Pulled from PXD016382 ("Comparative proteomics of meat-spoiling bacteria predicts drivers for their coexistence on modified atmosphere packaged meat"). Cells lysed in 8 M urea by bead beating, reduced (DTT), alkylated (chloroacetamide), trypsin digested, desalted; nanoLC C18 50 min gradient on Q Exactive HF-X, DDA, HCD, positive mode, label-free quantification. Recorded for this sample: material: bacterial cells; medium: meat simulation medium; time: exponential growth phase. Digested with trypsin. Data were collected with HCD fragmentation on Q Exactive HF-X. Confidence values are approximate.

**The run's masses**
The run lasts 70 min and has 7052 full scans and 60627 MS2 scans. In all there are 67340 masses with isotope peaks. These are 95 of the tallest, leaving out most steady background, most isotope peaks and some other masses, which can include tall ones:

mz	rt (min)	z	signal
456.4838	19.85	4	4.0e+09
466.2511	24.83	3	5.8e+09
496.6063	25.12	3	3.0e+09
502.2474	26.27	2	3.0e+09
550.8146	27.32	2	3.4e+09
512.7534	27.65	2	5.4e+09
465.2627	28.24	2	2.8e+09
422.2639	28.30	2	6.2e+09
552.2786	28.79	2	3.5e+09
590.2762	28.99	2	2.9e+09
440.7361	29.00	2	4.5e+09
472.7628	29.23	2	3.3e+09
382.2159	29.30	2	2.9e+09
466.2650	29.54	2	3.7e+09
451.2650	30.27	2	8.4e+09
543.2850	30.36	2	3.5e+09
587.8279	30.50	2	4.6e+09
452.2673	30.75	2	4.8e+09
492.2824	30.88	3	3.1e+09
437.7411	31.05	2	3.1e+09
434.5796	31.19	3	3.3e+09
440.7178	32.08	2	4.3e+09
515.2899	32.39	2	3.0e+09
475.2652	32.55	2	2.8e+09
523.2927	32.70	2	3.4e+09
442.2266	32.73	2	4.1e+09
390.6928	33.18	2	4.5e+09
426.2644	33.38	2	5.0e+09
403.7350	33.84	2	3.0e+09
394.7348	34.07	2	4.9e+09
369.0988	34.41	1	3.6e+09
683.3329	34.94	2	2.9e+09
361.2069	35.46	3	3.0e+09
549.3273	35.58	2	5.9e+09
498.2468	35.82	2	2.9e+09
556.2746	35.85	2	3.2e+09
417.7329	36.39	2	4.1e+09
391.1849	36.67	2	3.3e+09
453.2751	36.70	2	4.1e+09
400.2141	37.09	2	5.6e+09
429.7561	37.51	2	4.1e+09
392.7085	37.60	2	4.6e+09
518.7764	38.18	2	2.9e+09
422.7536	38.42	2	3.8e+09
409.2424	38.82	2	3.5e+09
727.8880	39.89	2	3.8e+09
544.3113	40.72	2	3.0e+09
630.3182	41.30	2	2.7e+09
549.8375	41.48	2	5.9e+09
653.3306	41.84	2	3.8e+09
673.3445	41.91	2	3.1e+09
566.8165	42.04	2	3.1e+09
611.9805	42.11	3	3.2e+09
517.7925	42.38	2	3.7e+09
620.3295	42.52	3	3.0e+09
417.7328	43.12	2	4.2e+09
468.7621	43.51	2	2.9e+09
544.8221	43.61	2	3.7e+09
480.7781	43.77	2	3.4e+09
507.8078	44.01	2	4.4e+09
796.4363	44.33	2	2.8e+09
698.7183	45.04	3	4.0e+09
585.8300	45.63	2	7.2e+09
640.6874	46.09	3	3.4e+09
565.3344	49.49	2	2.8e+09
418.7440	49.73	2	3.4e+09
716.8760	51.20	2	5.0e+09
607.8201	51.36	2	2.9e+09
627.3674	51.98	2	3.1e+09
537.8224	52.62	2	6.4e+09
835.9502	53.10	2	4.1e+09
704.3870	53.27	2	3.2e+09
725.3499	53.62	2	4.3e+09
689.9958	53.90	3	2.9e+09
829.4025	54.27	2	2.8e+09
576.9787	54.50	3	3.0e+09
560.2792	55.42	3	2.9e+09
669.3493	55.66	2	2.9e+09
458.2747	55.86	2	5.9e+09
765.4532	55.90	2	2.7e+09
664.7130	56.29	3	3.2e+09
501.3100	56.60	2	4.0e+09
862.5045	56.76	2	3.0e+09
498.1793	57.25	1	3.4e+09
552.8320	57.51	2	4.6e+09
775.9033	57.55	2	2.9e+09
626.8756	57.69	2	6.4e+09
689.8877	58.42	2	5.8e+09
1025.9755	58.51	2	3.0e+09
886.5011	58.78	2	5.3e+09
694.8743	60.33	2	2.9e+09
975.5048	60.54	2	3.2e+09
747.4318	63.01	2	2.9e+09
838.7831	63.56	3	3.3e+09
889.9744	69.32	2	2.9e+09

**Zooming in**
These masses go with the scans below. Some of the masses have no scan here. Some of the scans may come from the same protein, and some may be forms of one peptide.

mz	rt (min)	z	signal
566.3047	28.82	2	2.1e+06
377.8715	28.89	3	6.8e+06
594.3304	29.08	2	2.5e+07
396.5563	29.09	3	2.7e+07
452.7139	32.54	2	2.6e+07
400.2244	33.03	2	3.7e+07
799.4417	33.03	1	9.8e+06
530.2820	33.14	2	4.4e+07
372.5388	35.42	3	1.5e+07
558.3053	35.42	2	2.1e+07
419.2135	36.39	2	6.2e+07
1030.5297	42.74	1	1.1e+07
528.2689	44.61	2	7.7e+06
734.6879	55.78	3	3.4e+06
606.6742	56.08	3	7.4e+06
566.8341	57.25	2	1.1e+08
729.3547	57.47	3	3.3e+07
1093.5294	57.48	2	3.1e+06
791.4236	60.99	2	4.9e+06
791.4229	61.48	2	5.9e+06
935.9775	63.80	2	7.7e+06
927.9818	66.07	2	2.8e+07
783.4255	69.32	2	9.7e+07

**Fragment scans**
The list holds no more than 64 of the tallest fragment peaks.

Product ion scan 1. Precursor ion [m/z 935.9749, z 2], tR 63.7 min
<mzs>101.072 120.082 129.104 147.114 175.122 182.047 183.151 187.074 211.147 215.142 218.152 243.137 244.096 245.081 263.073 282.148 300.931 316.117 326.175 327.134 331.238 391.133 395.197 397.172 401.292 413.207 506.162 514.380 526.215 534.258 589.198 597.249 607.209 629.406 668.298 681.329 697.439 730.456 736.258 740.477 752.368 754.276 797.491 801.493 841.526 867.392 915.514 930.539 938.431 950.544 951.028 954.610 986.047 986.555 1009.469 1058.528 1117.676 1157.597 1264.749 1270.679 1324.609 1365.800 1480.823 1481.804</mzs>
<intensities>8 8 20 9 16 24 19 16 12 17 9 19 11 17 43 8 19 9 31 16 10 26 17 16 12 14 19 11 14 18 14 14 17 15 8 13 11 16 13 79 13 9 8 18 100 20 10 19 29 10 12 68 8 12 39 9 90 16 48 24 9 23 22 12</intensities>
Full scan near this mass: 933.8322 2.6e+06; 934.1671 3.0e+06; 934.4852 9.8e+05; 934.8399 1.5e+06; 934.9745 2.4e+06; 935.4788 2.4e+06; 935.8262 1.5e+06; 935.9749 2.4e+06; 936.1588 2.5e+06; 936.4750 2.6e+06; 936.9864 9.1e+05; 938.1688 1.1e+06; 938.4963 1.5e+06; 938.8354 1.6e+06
Fragment assignments: 101.072 imm(Q) | 120.082 imm(F) | 175.122 y1 | 215.142 int. IT | 244.096 int. QD | 263.073 b2 | 327.134 b3-64 | 391.133 b3 | 401.292 y3 | 506.162 b4 | 514.380 y4 | 589.198 b5-18 | 607.209 b5 | 740.477 y6 | 754.276 b6 | 841.526 y7 | 954.610 y8 | 1117.676 y9 | 1264.749 y10 | 1365.800 y11 | 1480.823 y12
Call: DM(+15.99)QDTFYITPEILLR, probability 99%
Probably mixed in: ELMAEAGDKLVLPIDSIAADAFSNDAK [z=3] - 147.114 y1 | 218.152 y2 | 243.137 b2 | 534.258 y5 | 681.329 y6 | 752.368 y7 | 867.392 y8 | 938.431 y9 | 1009.469 y10 | 1058.528 b10 | 1157.597 b11

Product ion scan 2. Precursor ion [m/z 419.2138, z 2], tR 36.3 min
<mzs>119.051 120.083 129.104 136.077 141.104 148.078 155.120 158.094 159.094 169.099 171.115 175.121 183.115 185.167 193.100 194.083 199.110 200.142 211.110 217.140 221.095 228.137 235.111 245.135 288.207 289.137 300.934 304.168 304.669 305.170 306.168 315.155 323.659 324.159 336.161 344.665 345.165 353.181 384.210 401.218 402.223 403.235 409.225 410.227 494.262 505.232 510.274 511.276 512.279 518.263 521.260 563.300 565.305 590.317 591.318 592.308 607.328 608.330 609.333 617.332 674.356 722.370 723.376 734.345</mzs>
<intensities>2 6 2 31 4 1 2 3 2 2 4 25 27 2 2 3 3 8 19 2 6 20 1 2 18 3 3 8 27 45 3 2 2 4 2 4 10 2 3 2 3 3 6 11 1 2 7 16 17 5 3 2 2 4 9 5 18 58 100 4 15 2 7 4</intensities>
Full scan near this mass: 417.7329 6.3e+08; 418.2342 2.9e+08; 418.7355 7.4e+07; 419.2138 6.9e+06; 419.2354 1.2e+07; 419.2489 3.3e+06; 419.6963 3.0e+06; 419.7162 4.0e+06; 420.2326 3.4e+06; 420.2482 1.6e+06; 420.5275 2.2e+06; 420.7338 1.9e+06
Fragment assignments: 136.077 imm(Y) | 158.094 y1-17 | 175.121 y1 | 193.100 a2 | 221.095 b2 | 288.207 y2 | 403.235 y3 | 518.263 y4 | 617.332 y5 | 674.356 y6
Call: YGVDDIR, probability 99%

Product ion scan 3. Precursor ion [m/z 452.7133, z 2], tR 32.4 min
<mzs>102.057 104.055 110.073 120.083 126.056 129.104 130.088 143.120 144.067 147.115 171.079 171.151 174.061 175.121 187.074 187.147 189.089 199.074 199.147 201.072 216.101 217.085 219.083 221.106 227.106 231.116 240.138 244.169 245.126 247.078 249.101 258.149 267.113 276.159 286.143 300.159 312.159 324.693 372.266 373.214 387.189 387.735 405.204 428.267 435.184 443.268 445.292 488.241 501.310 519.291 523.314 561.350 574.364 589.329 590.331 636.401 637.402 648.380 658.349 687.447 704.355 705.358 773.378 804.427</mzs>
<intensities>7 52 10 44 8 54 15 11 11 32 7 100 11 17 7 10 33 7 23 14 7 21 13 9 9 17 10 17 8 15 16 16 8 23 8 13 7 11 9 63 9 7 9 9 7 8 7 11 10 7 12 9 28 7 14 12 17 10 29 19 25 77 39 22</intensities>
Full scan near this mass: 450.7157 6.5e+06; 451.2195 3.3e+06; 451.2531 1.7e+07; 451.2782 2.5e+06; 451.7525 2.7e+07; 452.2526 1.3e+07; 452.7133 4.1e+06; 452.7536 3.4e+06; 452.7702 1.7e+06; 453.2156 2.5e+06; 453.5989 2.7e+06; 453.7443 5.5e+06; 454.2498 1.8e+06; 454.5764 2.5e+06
Fragment assignments: 102.057 imm(E) | 104.055 imm(M) | 129.104 y1-18 | 130.088 y1-17 | 147.115 y1 | 219.083 a2 | 247.078 b2 | 258.149 y2-18 | 276.159 y2 | 286.143 int. DGI | 373.214 y3 | 387.189 y7^2+ | 488.241 y4 | 658.349 y6 | 773.378 y7
Call: MDGIDPEK, probability 99%

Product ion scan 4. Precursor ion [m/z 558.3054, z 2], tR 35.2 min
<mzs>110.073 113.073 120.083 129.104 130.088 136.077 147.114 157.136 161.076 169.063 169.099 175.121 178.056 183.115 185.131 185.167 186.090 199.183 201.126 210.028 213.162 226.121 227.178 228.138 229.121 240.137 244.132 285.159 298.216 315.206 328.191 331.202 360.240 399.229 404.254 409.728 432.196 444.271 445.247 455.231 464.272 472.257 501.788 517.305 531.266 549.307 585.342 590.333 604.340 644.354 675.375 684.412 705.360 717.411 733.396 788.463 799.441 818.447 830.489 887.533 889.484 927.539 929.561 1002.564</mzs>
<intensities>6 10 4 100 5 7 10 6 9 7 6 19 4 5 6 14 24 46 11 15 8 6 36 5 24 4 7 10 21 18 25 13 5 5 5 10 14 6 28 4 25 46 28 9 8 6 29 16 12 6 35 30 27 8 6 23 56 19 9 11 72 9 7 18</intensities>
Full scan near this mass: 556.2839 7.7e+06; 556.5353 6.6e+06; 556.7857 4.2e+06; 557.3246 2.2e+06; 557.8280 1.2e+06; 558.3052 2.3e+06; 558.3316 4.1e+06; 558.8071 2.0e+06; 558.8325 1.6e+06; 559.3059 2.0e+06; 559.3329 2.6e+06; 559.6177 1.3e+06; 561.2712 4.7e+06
Fragment assignments: 161.076 a2 | 175.121 y1 | 328.191 int. DVL | 432.196 b4 | 455.231 y4-17 | 464.272 y8^2+ | 472.257 y4 | 531.266 b5 | 585.342 y5 | 644.354 b6 | 684.412 y6 | 799.441 y7 | 927.539 y8
Call: GMKDVLPAER, probability 99%
Probably mixed in: ILALDTEKGR [z=2] - 227.178 b2 | 298.216 b3 | 360.240 y3 | 590.333 y5 | 705.360 y6 | 818.447 y7 | 889.484 y8 | 1002.564 y9

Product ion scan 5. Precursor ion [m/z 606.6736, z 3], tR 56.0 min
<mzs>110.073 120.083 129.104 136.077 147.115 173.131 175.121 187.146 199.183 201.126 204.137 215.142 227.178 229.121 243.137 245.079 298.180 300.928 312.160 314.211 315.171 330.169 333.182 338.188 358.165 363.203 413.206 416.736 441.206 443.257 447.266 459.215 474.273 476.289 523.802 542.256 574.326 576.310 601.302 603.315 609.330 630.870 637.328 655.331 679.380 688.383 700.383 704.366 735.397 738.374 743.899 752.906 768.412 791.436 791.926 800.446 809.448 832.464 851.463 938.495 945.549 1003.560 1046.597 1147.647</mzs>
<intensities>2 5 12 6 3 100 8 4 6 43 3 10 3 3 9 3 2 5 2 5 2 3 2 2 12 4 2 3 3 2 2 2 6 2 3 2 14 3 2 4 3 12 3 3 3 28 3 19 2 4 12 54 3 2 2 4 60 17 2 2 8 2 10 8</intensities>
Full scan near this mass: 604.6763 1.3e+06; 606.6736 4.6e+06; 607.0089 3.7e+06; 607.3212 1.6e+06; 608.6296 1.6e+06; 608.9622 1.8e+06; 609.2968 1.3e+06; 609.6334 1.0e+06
Fragment assignments: 173.131 a2 | 175.121 y1 | 187.146 int. LT-28 | 199.183 int. LI-28 | 201.126 b2 | 215.142 int. LT | 227.178 int. LI | 229.121 int. DL | 243.137 int. IE | 245.079 int. ED | 312.160 int. DLT-18 | 314.211 b3 | 330.169 int. DLT | 358.165 int. IED | 416.736 y7^2+ | 443.257 b4 | 459.215 int. EDLT | 474.273 y4 | 523.802 y9^2+ | 574.326 y10^2+ | 603.315 y5 | 630.870 y11^2+ | 679.380 y12-18^2+ | 688.383 y12^2+ | 704.366 y6 | 743.899 y13-18^2+ | 752.906 y13^2+ | 800.446 y14-18^2+ | 809.448 y14^2+ | 832.464 y7 | 945.549 y8 | 1046.597 y9 | 1147.647 y10
Call: SLIEDLTTLKTEAVER, probability 99%

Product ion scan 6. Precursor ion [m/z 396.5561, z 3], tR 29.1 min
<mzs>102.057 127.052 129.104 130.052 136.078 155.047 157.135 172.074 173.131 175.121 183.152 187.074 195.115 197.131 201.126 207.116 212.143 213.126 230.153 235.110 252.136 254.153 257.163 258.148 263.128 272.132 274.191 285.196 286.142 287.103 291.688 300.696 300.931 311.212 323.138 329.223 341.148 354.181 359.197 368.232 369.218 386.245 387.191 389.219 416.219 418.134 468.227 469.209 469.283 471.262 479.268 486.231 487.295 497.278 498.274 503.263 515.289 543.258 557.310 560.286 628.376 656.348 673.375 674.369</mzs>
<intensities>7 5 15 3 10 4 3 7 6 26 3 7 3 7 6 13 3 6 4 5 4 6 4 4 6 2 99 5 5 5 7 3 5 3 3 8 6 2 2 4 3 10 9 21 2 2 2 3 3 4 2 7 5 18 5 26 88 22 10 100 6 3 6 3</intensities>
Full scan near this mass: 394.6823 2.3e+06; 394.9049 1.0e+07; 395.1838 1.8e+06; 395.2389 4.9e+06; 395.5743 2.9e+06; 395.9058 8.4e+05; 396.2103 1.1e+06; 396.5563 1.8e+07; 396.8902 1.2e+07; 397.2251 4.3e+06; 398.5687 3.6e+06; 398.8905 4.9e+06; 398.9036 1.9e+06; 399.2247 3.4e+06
Fragment assignments: 102.057 imm(E) | 172.074 int. GN | 173.131 int. TV-28 | 175.121 y1 | 187.074 int. GE | 195.115 y3^2+ | 201.126 int. TV | 212.143 b2-18 | 213.126 b2-17 | 230.153 b2 | 252.136 y4^2+ | 257.163 y2-17 | 258.148 b5^2+ | 272.132 y5-17^2+ | 274.191 y2 | 286.142 int. VGE | 287.103 int. GND | 311.212 b3-18 | 329.223 b3 | 368.232 b4-18 | 369.218 b4-17 | 386.245 b4 | 387.191 int. TVGE | 389.219 y3 | 487.295 a5 | 497.278 b5-18 | 503.263 y4 | 515.289 b5 | 543.258 y5-17 | 560.286 y5 | 628.376 b6 | 656.348 y6-17 | 673.375 y6
Call: KTVGEIGNDVR, probability 99%

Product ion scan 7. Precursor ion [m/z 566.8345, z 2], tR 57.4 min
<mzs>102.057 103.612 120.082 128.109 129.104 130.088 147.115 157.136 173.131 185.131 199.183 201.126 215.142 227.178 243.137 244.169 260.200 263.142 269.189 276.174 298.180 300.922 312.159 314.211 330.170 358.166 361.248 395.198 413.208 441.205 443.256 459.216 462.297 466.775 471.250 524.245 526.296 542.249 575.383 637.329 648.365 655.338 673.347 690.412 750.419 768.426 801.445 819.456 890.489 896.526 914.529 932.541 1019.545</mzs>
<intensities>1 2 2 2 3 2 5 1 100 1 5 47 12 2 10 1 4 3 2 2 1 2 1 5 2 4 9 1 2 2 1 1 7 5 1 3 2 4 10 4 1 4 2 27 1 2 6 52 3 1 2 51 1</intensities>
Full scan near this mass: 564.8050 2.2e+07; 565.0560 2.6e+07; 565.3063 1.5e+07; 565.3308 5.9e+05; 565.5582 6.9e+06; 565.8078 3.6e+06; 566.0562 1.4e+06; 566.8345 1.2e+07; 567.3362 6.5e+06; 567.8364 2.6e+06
Compared with scan 5, this peptide measures about 685.34 Da lighter. Recurring here: that scan's b2, b3 and b4. Moved by the same mass, divided by the ion's charge: scan 5's y7 to 147.115 (y1 here), y8 to 260.200 (y2 here), y9 to 361.248 (y3 here), y10 to 462.297 (y4 here), y14^2+ to 466.775 (y8^2+ here).
Fragment assignments: 102.057 imm(E) | 129.104 y1-18 | 130.088 y1-17 | 147.115 y1 | 173.131 a2 | 199.183 int. LI-28 | 201.126 b2 | 215.142 int. LT | 227.178 int. LI | 243.137 int. IE | 260.200 y2 | 312.159 int. DLT-18 | 314.211 b3 | 330.170 int. DLT | 358.166 int. IED | 361.248 y3 | 443.256 b4 | 459.216 int. EDLT | 462.297 y4 | 466.775 y8^2+ | 471.250 int. LIED | 575.383 y5 | 690.412 y6 | 801.445 y7-18 | 819.456 y7 | 914.529 y8-18 | 932.541 y8
Call: SLIEDLTTLK, probability 99%

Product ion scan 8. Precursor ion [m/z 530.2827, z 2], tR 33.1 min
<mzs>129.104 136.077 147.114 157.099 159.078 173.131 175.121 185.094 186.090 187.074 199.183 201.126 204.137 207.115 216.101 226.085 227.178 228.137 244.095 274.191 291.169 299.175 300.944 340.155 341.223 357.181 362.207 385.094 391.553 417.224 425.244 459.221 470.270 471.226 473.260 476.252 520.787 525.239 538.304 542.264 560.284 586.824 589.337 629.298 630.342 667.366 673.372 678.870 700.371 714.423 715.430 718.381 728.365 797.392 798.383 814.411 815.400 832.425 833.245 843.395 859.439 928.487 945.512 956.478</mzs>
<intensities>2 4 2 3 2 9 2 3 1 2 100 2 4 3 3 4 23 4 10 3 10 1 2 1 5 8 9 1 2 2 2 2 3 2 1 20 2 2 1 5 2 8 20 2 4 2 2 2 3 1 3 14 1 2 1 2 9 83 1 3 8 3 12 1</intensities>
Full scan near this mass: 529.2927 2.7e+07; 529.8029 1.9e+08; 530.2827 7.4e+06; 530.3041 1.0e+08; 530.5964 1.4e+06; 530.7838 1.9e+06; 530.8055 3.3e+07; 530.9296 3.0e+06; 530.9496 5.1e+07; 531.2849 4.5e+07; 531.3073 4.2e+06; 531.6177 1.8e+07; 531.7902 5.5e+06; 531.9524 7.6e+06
Compared with scan 6, the neutral mass is about 128.10 Da lighter. The peaks in common include that scan's y1, y2, y5 and y6. Moved by the same mass: that scan's b3 to 201.126 (b2 here).
Fragment assignments: 173.131 a2 | 175.121 y1 | 201.126 b2 | 274.191 y2 | 560.284 y5 | 673.372 y6 | 859.439 y8
Call: TVGEIGNDVR, probability 55%
Probably mixed in: IINEINASGK [z=2] - 147.114 y1 | 204.137 y2 | 227.178 b2 | 291.169 y3 | 341.223 b3 | 362.207 y4 | 470.270 b4 | 476.252 y5 | 589.337 y6 | 718.381 y7 | 832.425 y8 | 945.512 y9

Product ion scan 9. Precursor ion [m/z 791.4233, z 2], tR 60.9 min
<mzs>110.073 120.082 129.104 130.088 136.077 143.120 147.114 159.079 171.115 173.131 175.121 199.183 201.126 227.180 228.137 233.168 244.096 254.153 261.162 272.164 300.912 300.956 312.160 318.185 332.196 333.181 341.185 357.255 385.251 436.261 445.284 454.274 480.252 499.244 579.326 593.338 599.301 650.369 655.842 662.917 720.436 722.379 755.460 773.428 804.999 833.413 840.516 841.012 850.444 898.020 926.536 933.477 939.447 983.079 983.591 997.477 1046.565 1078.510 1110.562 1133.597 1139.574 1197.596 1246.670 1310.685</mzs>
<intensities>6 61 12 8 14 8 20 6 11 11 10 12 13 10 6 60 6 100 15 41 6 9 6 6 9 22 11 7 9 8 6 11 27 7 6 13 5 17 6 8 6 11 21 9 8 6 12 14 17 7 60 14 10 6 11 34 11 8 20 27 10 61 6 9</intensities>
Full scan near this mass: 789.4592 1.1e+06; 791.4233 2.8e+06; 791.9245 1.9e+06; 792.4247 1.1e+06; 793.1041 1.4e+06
Fragment assignments: 120.082 imm(F) | 129.104 y1-18 | 130.088 y1-17 | 147.114 y1 | 159.079 b2 | 173.131 int. LS-28 | 199.183 int. LL-28 | 201.126 int. LS | 227.180 int. LL | 233.168 int. LF-28 | 254.153 b3-18 | 261.162 int. LF | 272.164 b3 | 318.185 int. LFG | 333.181 y3 | 357.255 a4 | 385.251 b4 | 454.274 b5-18 | 480.252 y4 | 499.244 y8^2+ | 593.338 y5 | 599.301 y10^2+ | 655.842 y11^2+ | 722.379 y6 | 833.413 y7-17 | 850.444 y7 | 933.477 y8-64 | 997.477 y8 | 1046.565 y9-64 | 1110.562 y9 | 1133.597 y10-64 | 1197.596 y10 | 1310.685 y11
Call: GTLLSIM(+15.99)QELFGEK, probability 99%

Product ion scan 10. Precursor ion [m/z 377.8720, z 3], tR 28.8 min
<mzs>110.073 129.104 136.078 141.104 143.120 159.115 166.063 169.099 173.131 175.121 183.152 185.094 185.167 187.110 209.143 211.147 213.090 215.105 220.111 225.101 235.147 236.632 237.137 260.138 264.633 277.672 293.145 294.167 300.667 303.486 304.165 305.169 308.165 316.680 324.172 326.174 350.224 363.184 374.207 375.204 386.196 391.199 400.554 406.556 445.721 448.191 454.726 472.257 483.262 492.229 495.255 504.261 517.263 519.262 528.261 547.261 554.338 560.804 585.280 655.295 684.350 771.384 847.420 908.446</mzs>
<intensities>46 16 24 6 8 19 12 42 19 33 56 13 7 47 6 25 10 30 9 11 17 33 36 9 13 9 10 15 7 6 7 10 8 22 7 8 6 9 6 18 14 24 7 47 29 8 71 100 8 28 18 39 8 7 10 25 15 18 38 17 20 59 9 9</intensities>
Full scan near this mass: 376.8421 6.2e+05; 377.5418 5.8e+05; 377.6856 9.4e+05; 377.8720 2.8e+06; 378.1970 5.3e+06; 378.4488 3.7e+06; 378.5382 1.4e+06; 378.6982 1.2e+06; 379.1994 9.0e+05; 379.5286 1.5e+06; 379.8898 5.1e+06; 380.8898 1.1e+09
Relative to scan 4, this peptide measures about 16.00 Da heavier. Recurring here: that scan's y1 and y4. Moved by the same mass: scan 4's b4 to 448.191, b5 to 547.261.
Fragment assignments: 175.121 y1 | 236.632 y4^2+ | 304.165 y2 | 305.169 a3 | 375.204 y3 | 448.191 b4 | 472.257 y4 | 483.262 b5-64 | 519.262 a5 | 547.261 b5
Call: GM(+15.99)KDVLPAER, probability 99%

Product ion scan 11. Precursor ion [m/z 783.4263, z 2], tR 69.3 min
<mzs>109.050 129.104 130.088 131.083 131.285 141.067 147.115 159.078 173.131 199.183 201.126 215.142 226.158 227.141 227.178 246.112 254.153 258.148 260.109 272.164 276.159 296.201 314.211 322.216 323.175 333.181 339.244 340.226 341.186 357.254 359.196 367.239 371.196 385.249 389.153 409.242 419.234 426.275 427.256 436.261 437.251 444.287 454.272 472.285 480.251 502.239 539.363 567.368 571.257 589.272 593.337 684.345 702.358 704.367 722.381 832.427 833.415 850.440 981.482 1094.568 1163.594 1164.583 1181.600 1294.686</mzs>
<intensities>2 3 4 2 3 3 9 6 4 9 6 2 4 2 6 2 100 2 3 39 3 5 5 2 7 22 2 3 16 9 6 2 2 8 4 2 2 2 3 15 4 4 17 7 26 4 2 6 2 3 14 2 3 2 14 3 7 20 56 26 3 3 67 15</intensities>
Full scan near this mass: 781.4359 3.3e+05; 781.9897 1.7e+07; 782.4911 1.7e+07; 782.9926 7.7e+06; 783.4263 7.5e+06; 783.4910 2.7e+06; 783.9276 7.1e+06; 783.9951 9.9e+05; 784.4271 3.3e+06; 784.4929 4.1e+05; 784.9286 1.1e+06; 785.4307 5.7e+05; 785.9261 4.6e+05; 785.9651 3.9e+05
Relative to scan 9, this peptide measures about 15.99 Da lighter. The peaks in common include scan 9's b3, b4, y1, y3, y4, y5, y6 and y7. Shifted by that mass: that scan's y8 to 981.482, y9 to 1094.568, y10 to 1181.600, y11 to 1294.686.
Fragment assignments: 129.104 y1-18 | 130.088 y1-17 | 131.083 a2 | 141.067 b2-18 | 147.115 y1 | 159.078 b2 | 173.131 int. LS-28 | 199.183 int. LL-28 | 201.126 int. LS | 215.142 int. TL | 227.178 int. LL | 254.153 b3-18 | 258.148 y2-18 | 260.109 int. MQ | 272.164 b3 | 276.159 y2 | 296.201 int. LLS-18 | 314.211 int. LLS | 333.181 y3 | 357.254 a4 | 367.239 b4-18 | 371.196 int. QEL | 385.249 b4 | 389.153 int. MQE | 444.287 a5 | 454.272 b5-18 | 472.285 b5 | 480.251 y4 | 502.239 int. IMQE | 593.337 y5 | 704.367 y6-18 | 722.381 y6 | 832.427 y7-18 | 833.415 y7-17 | 850.440 y7 | 981.482 y8 | 1094.568 y9 | 1163.594 y10-18 | 1164.583 y10-17 | 1181.600 y10 | 1294.686 y11
Call: GTLLSIMQELFGEK, probability 99%

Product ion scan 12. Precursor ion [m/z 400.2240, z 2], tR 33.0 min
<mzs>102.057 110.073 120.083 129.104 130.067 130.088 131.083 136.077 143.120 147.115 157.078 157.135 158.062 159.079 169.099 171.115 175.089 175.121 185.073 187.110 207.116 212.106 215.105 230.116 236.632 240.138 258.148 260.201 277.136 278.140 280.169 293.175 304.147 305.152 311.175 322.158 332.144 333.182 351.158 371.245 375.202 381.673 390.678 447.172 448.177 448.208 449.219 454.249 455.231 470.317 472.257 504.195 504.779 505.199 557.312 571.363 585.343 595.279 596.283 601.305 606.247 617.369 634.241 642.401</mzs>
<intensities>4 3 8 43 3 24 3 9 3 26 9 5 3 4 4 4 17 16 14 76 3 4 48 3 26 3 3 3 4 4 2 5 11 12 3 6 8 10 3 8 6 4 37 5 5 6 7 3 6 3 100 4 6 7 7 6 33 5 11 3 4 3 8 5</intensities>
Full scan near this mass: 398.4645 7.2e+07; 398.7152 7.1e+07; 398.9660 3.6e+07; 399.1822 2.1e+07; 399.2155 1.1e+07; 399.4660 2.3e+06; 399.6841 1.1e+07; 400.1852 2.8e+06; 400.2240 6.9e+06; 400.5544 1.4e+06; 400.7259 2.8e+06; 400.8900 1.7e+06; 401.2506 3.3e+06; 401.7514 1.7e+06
Against scan 4, the neutral mass is about 316.16 Da lighter. The peaks in common include that scan's y1, y4 and y5. Shifted by that mass: that scan's b5 to 215.105 (b2 here).
Fragment assignments: 102.057 imm(E) | 169.099 int. PA | 175.121 y1 | 187.110 a2 | 215.105 b2 | 236.632 y4^2+ | 293.175 y5^2+ | 375.202 y3 | 454.249 y4-18 | 455.231 y4-17 | 472.257 y4 | 585.343 y5
Call: DVLPAER, probability 85%

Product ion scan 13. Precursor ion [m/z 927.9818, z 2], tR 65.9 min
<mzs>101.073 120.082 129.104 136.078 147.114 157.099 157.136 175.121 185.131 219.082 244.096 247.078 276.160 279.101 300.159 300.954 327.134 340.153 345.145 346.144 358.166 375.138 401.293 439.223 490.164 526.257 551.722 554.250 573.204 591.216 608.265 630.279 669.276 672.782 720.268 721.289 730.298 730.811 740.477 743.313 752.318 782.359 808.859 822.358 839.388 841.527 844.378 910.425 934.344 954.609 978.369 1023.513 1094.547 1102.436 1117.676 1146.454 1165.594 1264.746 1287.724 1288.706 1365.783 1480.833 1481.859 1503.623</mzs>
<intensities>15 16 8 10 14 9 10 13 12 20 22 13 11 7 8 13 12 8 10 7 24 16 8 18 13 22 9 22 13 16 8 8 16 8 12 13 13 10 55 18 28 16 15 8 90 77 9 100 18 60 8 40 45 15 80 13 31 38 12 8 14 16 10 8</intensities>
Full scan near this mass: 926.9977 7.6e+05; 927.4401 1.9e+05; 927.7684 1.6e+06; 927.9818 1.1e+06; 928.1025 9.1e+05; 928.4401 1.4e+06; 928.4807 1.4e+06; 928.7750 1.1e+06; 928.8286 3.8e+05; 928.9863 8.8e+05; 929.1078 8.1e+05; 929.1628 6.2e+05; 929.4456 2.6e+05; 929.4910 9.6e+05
Against scan 1, this peptide measures about 15.99 Da lighter. Shared peaks include that scan's y3, y6, y7, y8, y9, y10, y11 and y12. Shifted by that mass: scan 1's b3 to 375.138, b4 to 490.164, b5 to 591.216.
Fragment assignments: 101.073 imm(Q) | 120.082 imm(F) | 136.078 imm(Y) | 175.121 y1 | 219.082 a2 | 247.078 b2 | 327.134 int. QDT-18 | 345.145 int. QDT | 375.138 b3 | 401.293 y3 | 490.164 b4 | 573.204 b5-18 | 591.216 b5 | 720.268 b6-18 | 740.477 y6 | 841.527 y7 | 954.609 y8 | 1117.676 y9 | 1264.746 y10 | 1365.783 y11 | 1480.833 y12
Call: DMQDTFYITPEILLR, probability 99%

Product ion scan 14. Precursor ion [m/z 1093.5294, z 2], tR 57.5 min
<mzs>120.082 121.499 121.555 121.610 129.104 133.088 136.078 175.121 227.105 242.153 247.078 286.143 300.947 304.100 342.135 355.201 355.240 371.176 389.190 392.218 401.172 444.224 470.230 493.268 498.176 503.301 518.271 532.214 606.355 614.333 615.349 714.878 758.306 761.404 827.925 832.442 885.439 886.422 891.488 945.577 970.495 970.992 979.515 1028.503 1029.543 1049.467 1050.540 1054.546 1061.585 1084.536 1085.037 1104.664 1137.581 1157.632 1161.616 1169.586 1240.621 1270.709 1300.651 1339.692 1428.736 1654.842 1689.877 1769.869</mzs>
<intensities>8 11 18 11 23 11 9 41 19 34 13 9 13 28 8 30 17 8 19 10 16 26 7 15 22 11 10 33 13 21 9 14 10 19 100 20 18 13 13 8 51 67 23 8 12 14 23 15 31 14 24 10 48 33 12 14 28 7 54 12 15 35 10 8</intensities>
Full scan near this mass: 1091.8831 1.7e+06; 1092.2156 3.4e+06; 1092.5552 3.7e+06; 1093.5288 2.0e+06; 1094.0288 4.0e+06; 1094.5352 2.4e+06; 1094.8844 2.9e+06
Relative to scan 3, this peptide measures about 1281.63 Da heavier. Shared peaks include that scan's b2. Moved by the same mass: that scan's y1 to 1428.736 (y13 here), y3 to 1654.842 (y15 here), y4 to 1769.869 (y16 here).
Fragment assignments: 120.082 imm(F) | 136.078 imm(Y) | 175.121 y1 | 227.105 int. PE | 247.078 b2 | 286.143 int. DGI | 304.100 b3 | 342.135 int. DPE | 355.201 int. PEK | 401.172 int. DGID | 444.224 y4 | 470.230 int. DPEK | 518.271 int. PEKY | 532.214 b5 | 614.333 y6 | 714.878 y13^2+ | 758.306 b7 | 761.404 y7 | 827.925 y15^2+ | 832.442 y8 | 885.439 y16^2+ | 970.495 y18^2+ | 970.992 y18^2+ 13C | 979.515 y9 | 1049.467 b9 | 1050.540 y10 | 1137.581 y11 | 1300.651 y12 | 1428.736 y13 | 1654.842 y15 | 1769.869 y16
Call: MDGIDPEKYSAFAFGLGPDR, probability 99%

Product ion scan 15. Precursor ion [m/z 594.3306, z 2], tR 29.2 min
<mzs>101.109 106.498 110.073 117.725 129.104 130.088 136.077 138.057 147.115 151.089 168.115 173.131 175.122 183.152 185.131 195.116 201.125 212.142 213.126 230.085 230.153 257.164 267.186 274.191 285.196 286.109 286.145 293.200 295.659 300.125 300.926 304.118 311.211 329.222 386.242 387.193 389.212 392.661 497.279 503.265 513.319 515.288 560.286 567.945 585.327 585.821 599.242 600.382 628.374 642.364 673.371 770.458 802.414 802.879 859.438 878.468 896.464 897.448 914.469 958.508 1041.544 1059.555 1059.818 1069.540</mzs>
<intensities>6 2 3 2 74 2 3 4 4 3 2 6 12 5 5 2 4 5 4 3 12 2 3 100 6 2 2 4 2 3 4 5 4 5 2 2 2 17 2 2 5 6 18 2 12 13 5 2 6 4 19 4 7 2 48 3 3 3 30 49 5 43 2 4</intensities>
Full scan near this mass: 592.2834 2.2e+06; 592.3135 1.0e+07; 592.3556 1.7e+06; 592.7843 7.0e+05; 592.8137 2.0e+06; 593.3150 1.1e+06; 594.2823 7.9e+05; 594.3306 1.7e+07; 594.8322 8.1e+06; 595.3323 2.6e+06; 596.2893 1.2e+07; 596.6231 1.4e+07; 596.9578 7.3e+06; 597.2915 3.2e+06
Same neutral mass as scan 6, at another charge and at about the same time. Shared peaks include that scan's b4, b5, b6, y1, y2, y4, y5 and y6.
Fragment assignments: 101.109 a1 | 173.131 int. TV-28 | 175.122 y1 | 201.125 int. TV | 212.142 b2-18 | 213.126 b2-17 | 230.153 b2 | 257.164 y2-17 | 274.191 y2 | 286.145 int. VGE | 311.211 b3-18 | 329.222 b3 | 386.242 b4 | 387.193 int. TVGE | 497.279 b5-18 | 503.265 y4 | 515.288 b5 | 560.286 y5 | 585.327 parent-18^2+ | 585.821 parent-17^2+ | 600.382 a6 | 628.374 b6 | 673.371 y6 | 802.414 y7 | 859.438 y8 | 896.464 b9-18 | 897.448 b9-17 | 914.469 b9 | 958.508 y9 | 1041.544 y10-18 | 1059.555 y10
Call: KTVGEIGNDVR, probability 99%

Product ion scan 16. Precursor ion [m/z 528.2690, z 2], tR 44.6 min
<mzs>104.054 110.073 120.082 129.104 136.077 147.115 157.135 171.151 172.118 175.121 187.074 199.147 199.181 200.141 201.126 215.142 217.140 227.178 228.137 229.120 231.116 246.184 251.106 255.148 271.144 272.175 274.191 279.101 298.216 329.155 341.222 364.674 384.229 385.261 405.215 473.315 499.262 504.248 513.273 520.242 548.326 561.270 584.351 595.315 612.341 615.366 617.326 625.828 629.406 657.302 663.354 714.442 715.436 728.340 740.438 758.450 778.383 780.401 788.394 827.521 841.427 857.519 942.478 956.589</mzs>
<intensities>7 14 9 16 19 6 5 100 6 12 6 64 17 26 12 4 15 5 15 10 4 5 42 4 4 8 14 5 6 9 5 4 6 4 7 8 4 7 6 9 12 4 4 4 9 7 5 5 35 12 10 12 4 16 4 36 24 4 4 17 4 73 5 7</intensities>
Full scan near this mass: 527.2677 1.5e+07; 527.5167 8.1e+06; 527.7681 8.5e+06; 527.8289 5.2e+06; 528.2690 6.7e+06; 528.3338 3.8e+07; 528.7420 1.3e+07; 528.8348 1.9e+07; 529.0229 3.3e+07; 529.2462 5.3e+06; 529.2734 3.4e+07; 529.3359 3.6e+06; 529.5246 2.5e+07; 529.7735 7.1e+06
Fragment assignments: 120.082 imm(F) | 136.077 imm(Y) | 175.121 y1 | 274.191 y2 | 504.248 y4 | 780.401 y6
Call: QFYLN(+0.98)DVR, probability 75%

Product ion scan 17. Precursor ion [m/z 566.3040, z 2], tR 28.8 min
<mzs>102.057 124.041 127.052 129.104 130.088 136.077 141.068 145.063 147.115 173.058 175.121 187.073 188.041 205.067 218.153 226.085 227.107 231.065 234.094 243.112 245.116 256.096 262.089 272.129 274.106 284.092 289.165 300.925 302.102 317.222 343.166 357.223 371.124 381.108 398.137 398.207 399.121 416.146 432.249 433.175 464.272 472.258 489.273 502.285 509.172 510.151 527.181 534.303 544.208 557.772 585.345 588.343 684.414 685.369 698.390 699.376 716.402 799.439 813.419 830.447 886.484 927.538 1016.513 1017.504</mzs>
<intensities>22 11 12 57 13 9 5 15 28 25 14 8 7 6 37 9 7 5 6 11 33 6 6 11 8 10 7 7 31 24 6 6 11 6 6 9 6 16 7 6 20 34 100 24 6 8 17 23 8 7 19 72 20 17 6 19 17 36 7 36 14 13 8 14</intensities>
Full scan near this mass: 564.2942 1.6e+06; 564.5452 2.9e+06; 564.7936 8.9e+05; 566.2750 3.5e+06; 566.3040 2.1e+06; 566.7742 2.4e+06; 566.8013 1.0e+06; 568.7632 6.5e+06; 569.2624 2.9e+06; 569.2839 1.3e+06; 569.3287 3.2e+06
Compared with scan 4, this peptide measures about 16.00 Da heavier. The peaks in common include scan 4's y1, y4, y5, y6, y7, y8 and y8^2+.
Fragment assignments: 102.057 imm(E) | 141.068 b2-64 | 175.121 y1 | 205.067 b2 | 464.272 y8^2+ | 472.258 y4 | 534.303 parent-64^2+ | 585.345 y5 | 684.414 y6 | 799.439 y7 | 927.538 y8
Call: GM(+15.99)KDVLPAER, probability 99%

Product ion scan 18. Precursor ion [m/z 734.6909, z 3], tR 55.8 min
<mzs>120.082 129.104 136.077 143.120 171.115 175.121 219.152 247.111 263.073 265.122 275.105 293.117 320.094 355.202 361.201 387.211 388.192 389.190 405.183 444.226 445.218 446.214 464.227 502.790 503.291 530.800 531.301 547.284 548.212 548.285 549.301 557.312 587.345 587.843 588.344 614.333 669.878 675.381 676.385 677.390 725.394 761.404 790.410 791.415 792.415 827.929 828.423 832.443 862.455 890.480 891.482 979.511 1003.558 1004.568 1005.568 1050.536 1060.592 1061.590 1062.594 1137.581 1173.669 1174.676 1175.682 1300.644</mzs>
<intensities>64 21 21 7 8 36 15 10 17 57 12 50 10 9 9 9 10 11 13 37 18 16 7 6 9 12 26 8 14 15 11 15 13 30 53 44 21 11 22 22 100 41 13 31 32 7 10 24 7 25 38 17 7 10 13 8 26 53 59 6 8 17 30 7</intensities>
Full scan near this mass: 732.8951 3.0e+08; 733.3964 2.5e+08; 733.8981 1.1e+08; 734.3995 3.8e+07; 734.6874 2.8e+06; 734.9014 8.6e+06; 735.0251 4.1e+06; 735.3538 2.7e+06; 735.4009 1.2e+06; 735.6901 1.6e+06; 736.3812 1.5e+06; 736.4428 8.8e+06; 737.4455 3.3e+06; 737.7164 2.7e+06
Relative to scan 14, the neutral mass is about 16.01 Da heavier. Recurring here: that scan's y4, y6, y7, y8, y9, y11, y12 and y15^2+. Moved by the same mass: that scan's b5 to 548.212.
Fragment assignments: 120.082 imm(F) | 136.077 imm(Y) | 175.121 y1 | 263.073 b2 | 320.094 b3 | 355.202 int. PEK | 444.226 y4 | 548.212 b5 | 557.312 y5 | 614.333 y6 | 761.404 y7 | 827.929 y15^2+ | 828.423 y15^2+ 13C | 832.443 y8 | 979.511 y9 | 1137.581 y11 | 1300.644 y12
Call: M(+15.99)DGIDPEKYSAFAFGLGPDR, probability 90%

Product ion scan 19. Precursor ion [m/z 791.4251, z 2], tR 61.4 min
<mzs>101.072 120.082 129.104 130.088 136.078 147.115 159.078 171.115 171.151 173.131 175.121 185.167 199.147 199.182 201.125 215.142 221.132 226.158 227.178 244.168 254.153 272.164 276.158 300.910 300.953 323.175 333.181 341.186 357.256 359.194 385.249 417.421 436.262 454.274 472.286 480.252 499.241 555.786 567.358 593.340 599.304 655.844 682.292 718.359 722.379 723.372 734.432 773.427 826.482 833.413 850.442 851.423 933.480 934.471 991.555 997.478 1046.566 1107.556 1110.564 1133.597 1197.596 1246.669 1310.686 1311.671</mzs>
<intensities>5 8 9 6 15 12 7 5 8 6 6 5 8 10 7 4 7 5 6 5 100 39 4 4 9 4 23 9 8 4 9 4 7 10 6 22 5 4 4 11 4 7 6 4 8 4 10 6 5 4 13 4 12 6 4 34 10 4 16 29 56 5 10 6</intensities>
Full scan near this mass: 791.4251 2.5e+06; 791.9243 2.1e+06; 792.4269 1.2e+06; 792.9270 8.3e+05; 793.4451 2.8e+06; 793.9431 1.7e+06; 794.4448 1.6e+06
The same precursor as scan 9 and at about the same time. Recurring here: scan 9's y7, y8, y8^2+, y9, y10, y10^2+, y11 and y11^2+.
Fragment assignments: 101.072 imm(Q) | 120.082 imm(F) | 129.104 y1-18 | 130.088 y1-17 | 147.115 y1 | 159.078 b2 | 173.131 int. LS-28 | 199.182 int. LL-28 | 201.125 int. LS | 215.142 int. TL | 227.178 int. LL | 244.168 a3 | 254.153 b3-18 | 272.164 b3 | 276.158 y2 | 333.181 y3 | 357.256 a4 | 385.249 b4 | 454.274 b5-18 | 472.286 b5 | 480.252 y4 | 499.241 y8^2+ | 555.786 y9^2+ | 567.358 b6-18 | 593.340 y5 | 599.304 y10^2+ | 655.844 y11^2+ | 722.379 y6 | 833.413 y7-17 | 850.442 y7 | 933.480 y8-64 | 997.478 y8 | 1046.566 y9-64 | 1110.564 y9 | 1133.597 y10-64 | 1197.596 y10 | 1310.686 y11
Call: GTLLSIM(+15.99)QELFGEK, probability 99%

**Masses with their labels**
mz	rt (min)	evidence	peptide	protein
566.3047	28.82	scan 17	GM(+15.99)KDVLPAER	pheS
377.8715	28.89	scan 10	GM(+15.99)KDVLPAER	pheS
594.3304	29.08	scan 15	KTVGEIGNDVR	pheS
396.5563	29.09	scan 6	KTVGEIGNDVR	pheS
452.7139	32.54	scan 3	MDGIDPEK	pheS
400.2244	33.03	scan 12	DVLPAER	pheS
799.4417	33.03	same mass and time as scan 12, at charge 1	DVLPAER	pheS
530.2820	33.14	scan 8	TVGEIGNDVR (uncertain)	pheS, if the peptide is right
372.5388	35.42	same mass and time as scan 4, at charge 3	GMKDVLPAER	pheS
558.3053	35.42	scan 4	GMKDVLPAER	pheS
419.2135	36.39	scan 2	YGVDDIR	pheS
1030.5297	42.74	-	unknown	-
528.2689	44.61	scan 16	QFYLN(+0.98)DVR (uncertain)	pheS, if the peptide is right
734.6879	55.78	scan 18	M(+15.99)DGIDPEKYSAFAFGLGPDR	pheS
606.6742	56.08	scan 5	SLIEDLTTLKTEAVER	pheS
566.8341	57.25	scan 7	SLIEDLTTLK	pheS
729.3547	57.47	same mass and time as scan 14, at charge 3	MDGIDPEKYSAFAFGLGPDR	pheS
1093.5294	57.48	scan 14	MDGIDPEKYSAFAFGLGPDR	pheS
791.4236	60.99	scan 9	GTLLSIM(+15.99)QELFGEK	pheS
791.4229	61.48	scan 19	GTLLSIM(+15.99)QELFGEK	pheS
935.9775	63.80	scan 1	DM(+15.99)QDTFYITPEILLR	pheS
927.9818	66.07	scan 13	DMQDTFYITPEILLR	pheS
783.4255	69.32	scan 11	GTLLSIMQELFGEK	pheS

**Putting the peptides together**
- Scans 1, 2, 3, 4, 5, 6, 7, 9, 10, 11, 12, 13, 14, 15, 17, 18 and 19: 10 peptides of Phenylalanine--tRNA ligase alpha subunit (pheS, A0AB35FXA9). These scans cover residues 2-17, 45-65, 158-172, 234-247, 300-319 and 325-331 of its 349 residues. Scans 8 and 16 may belong here too.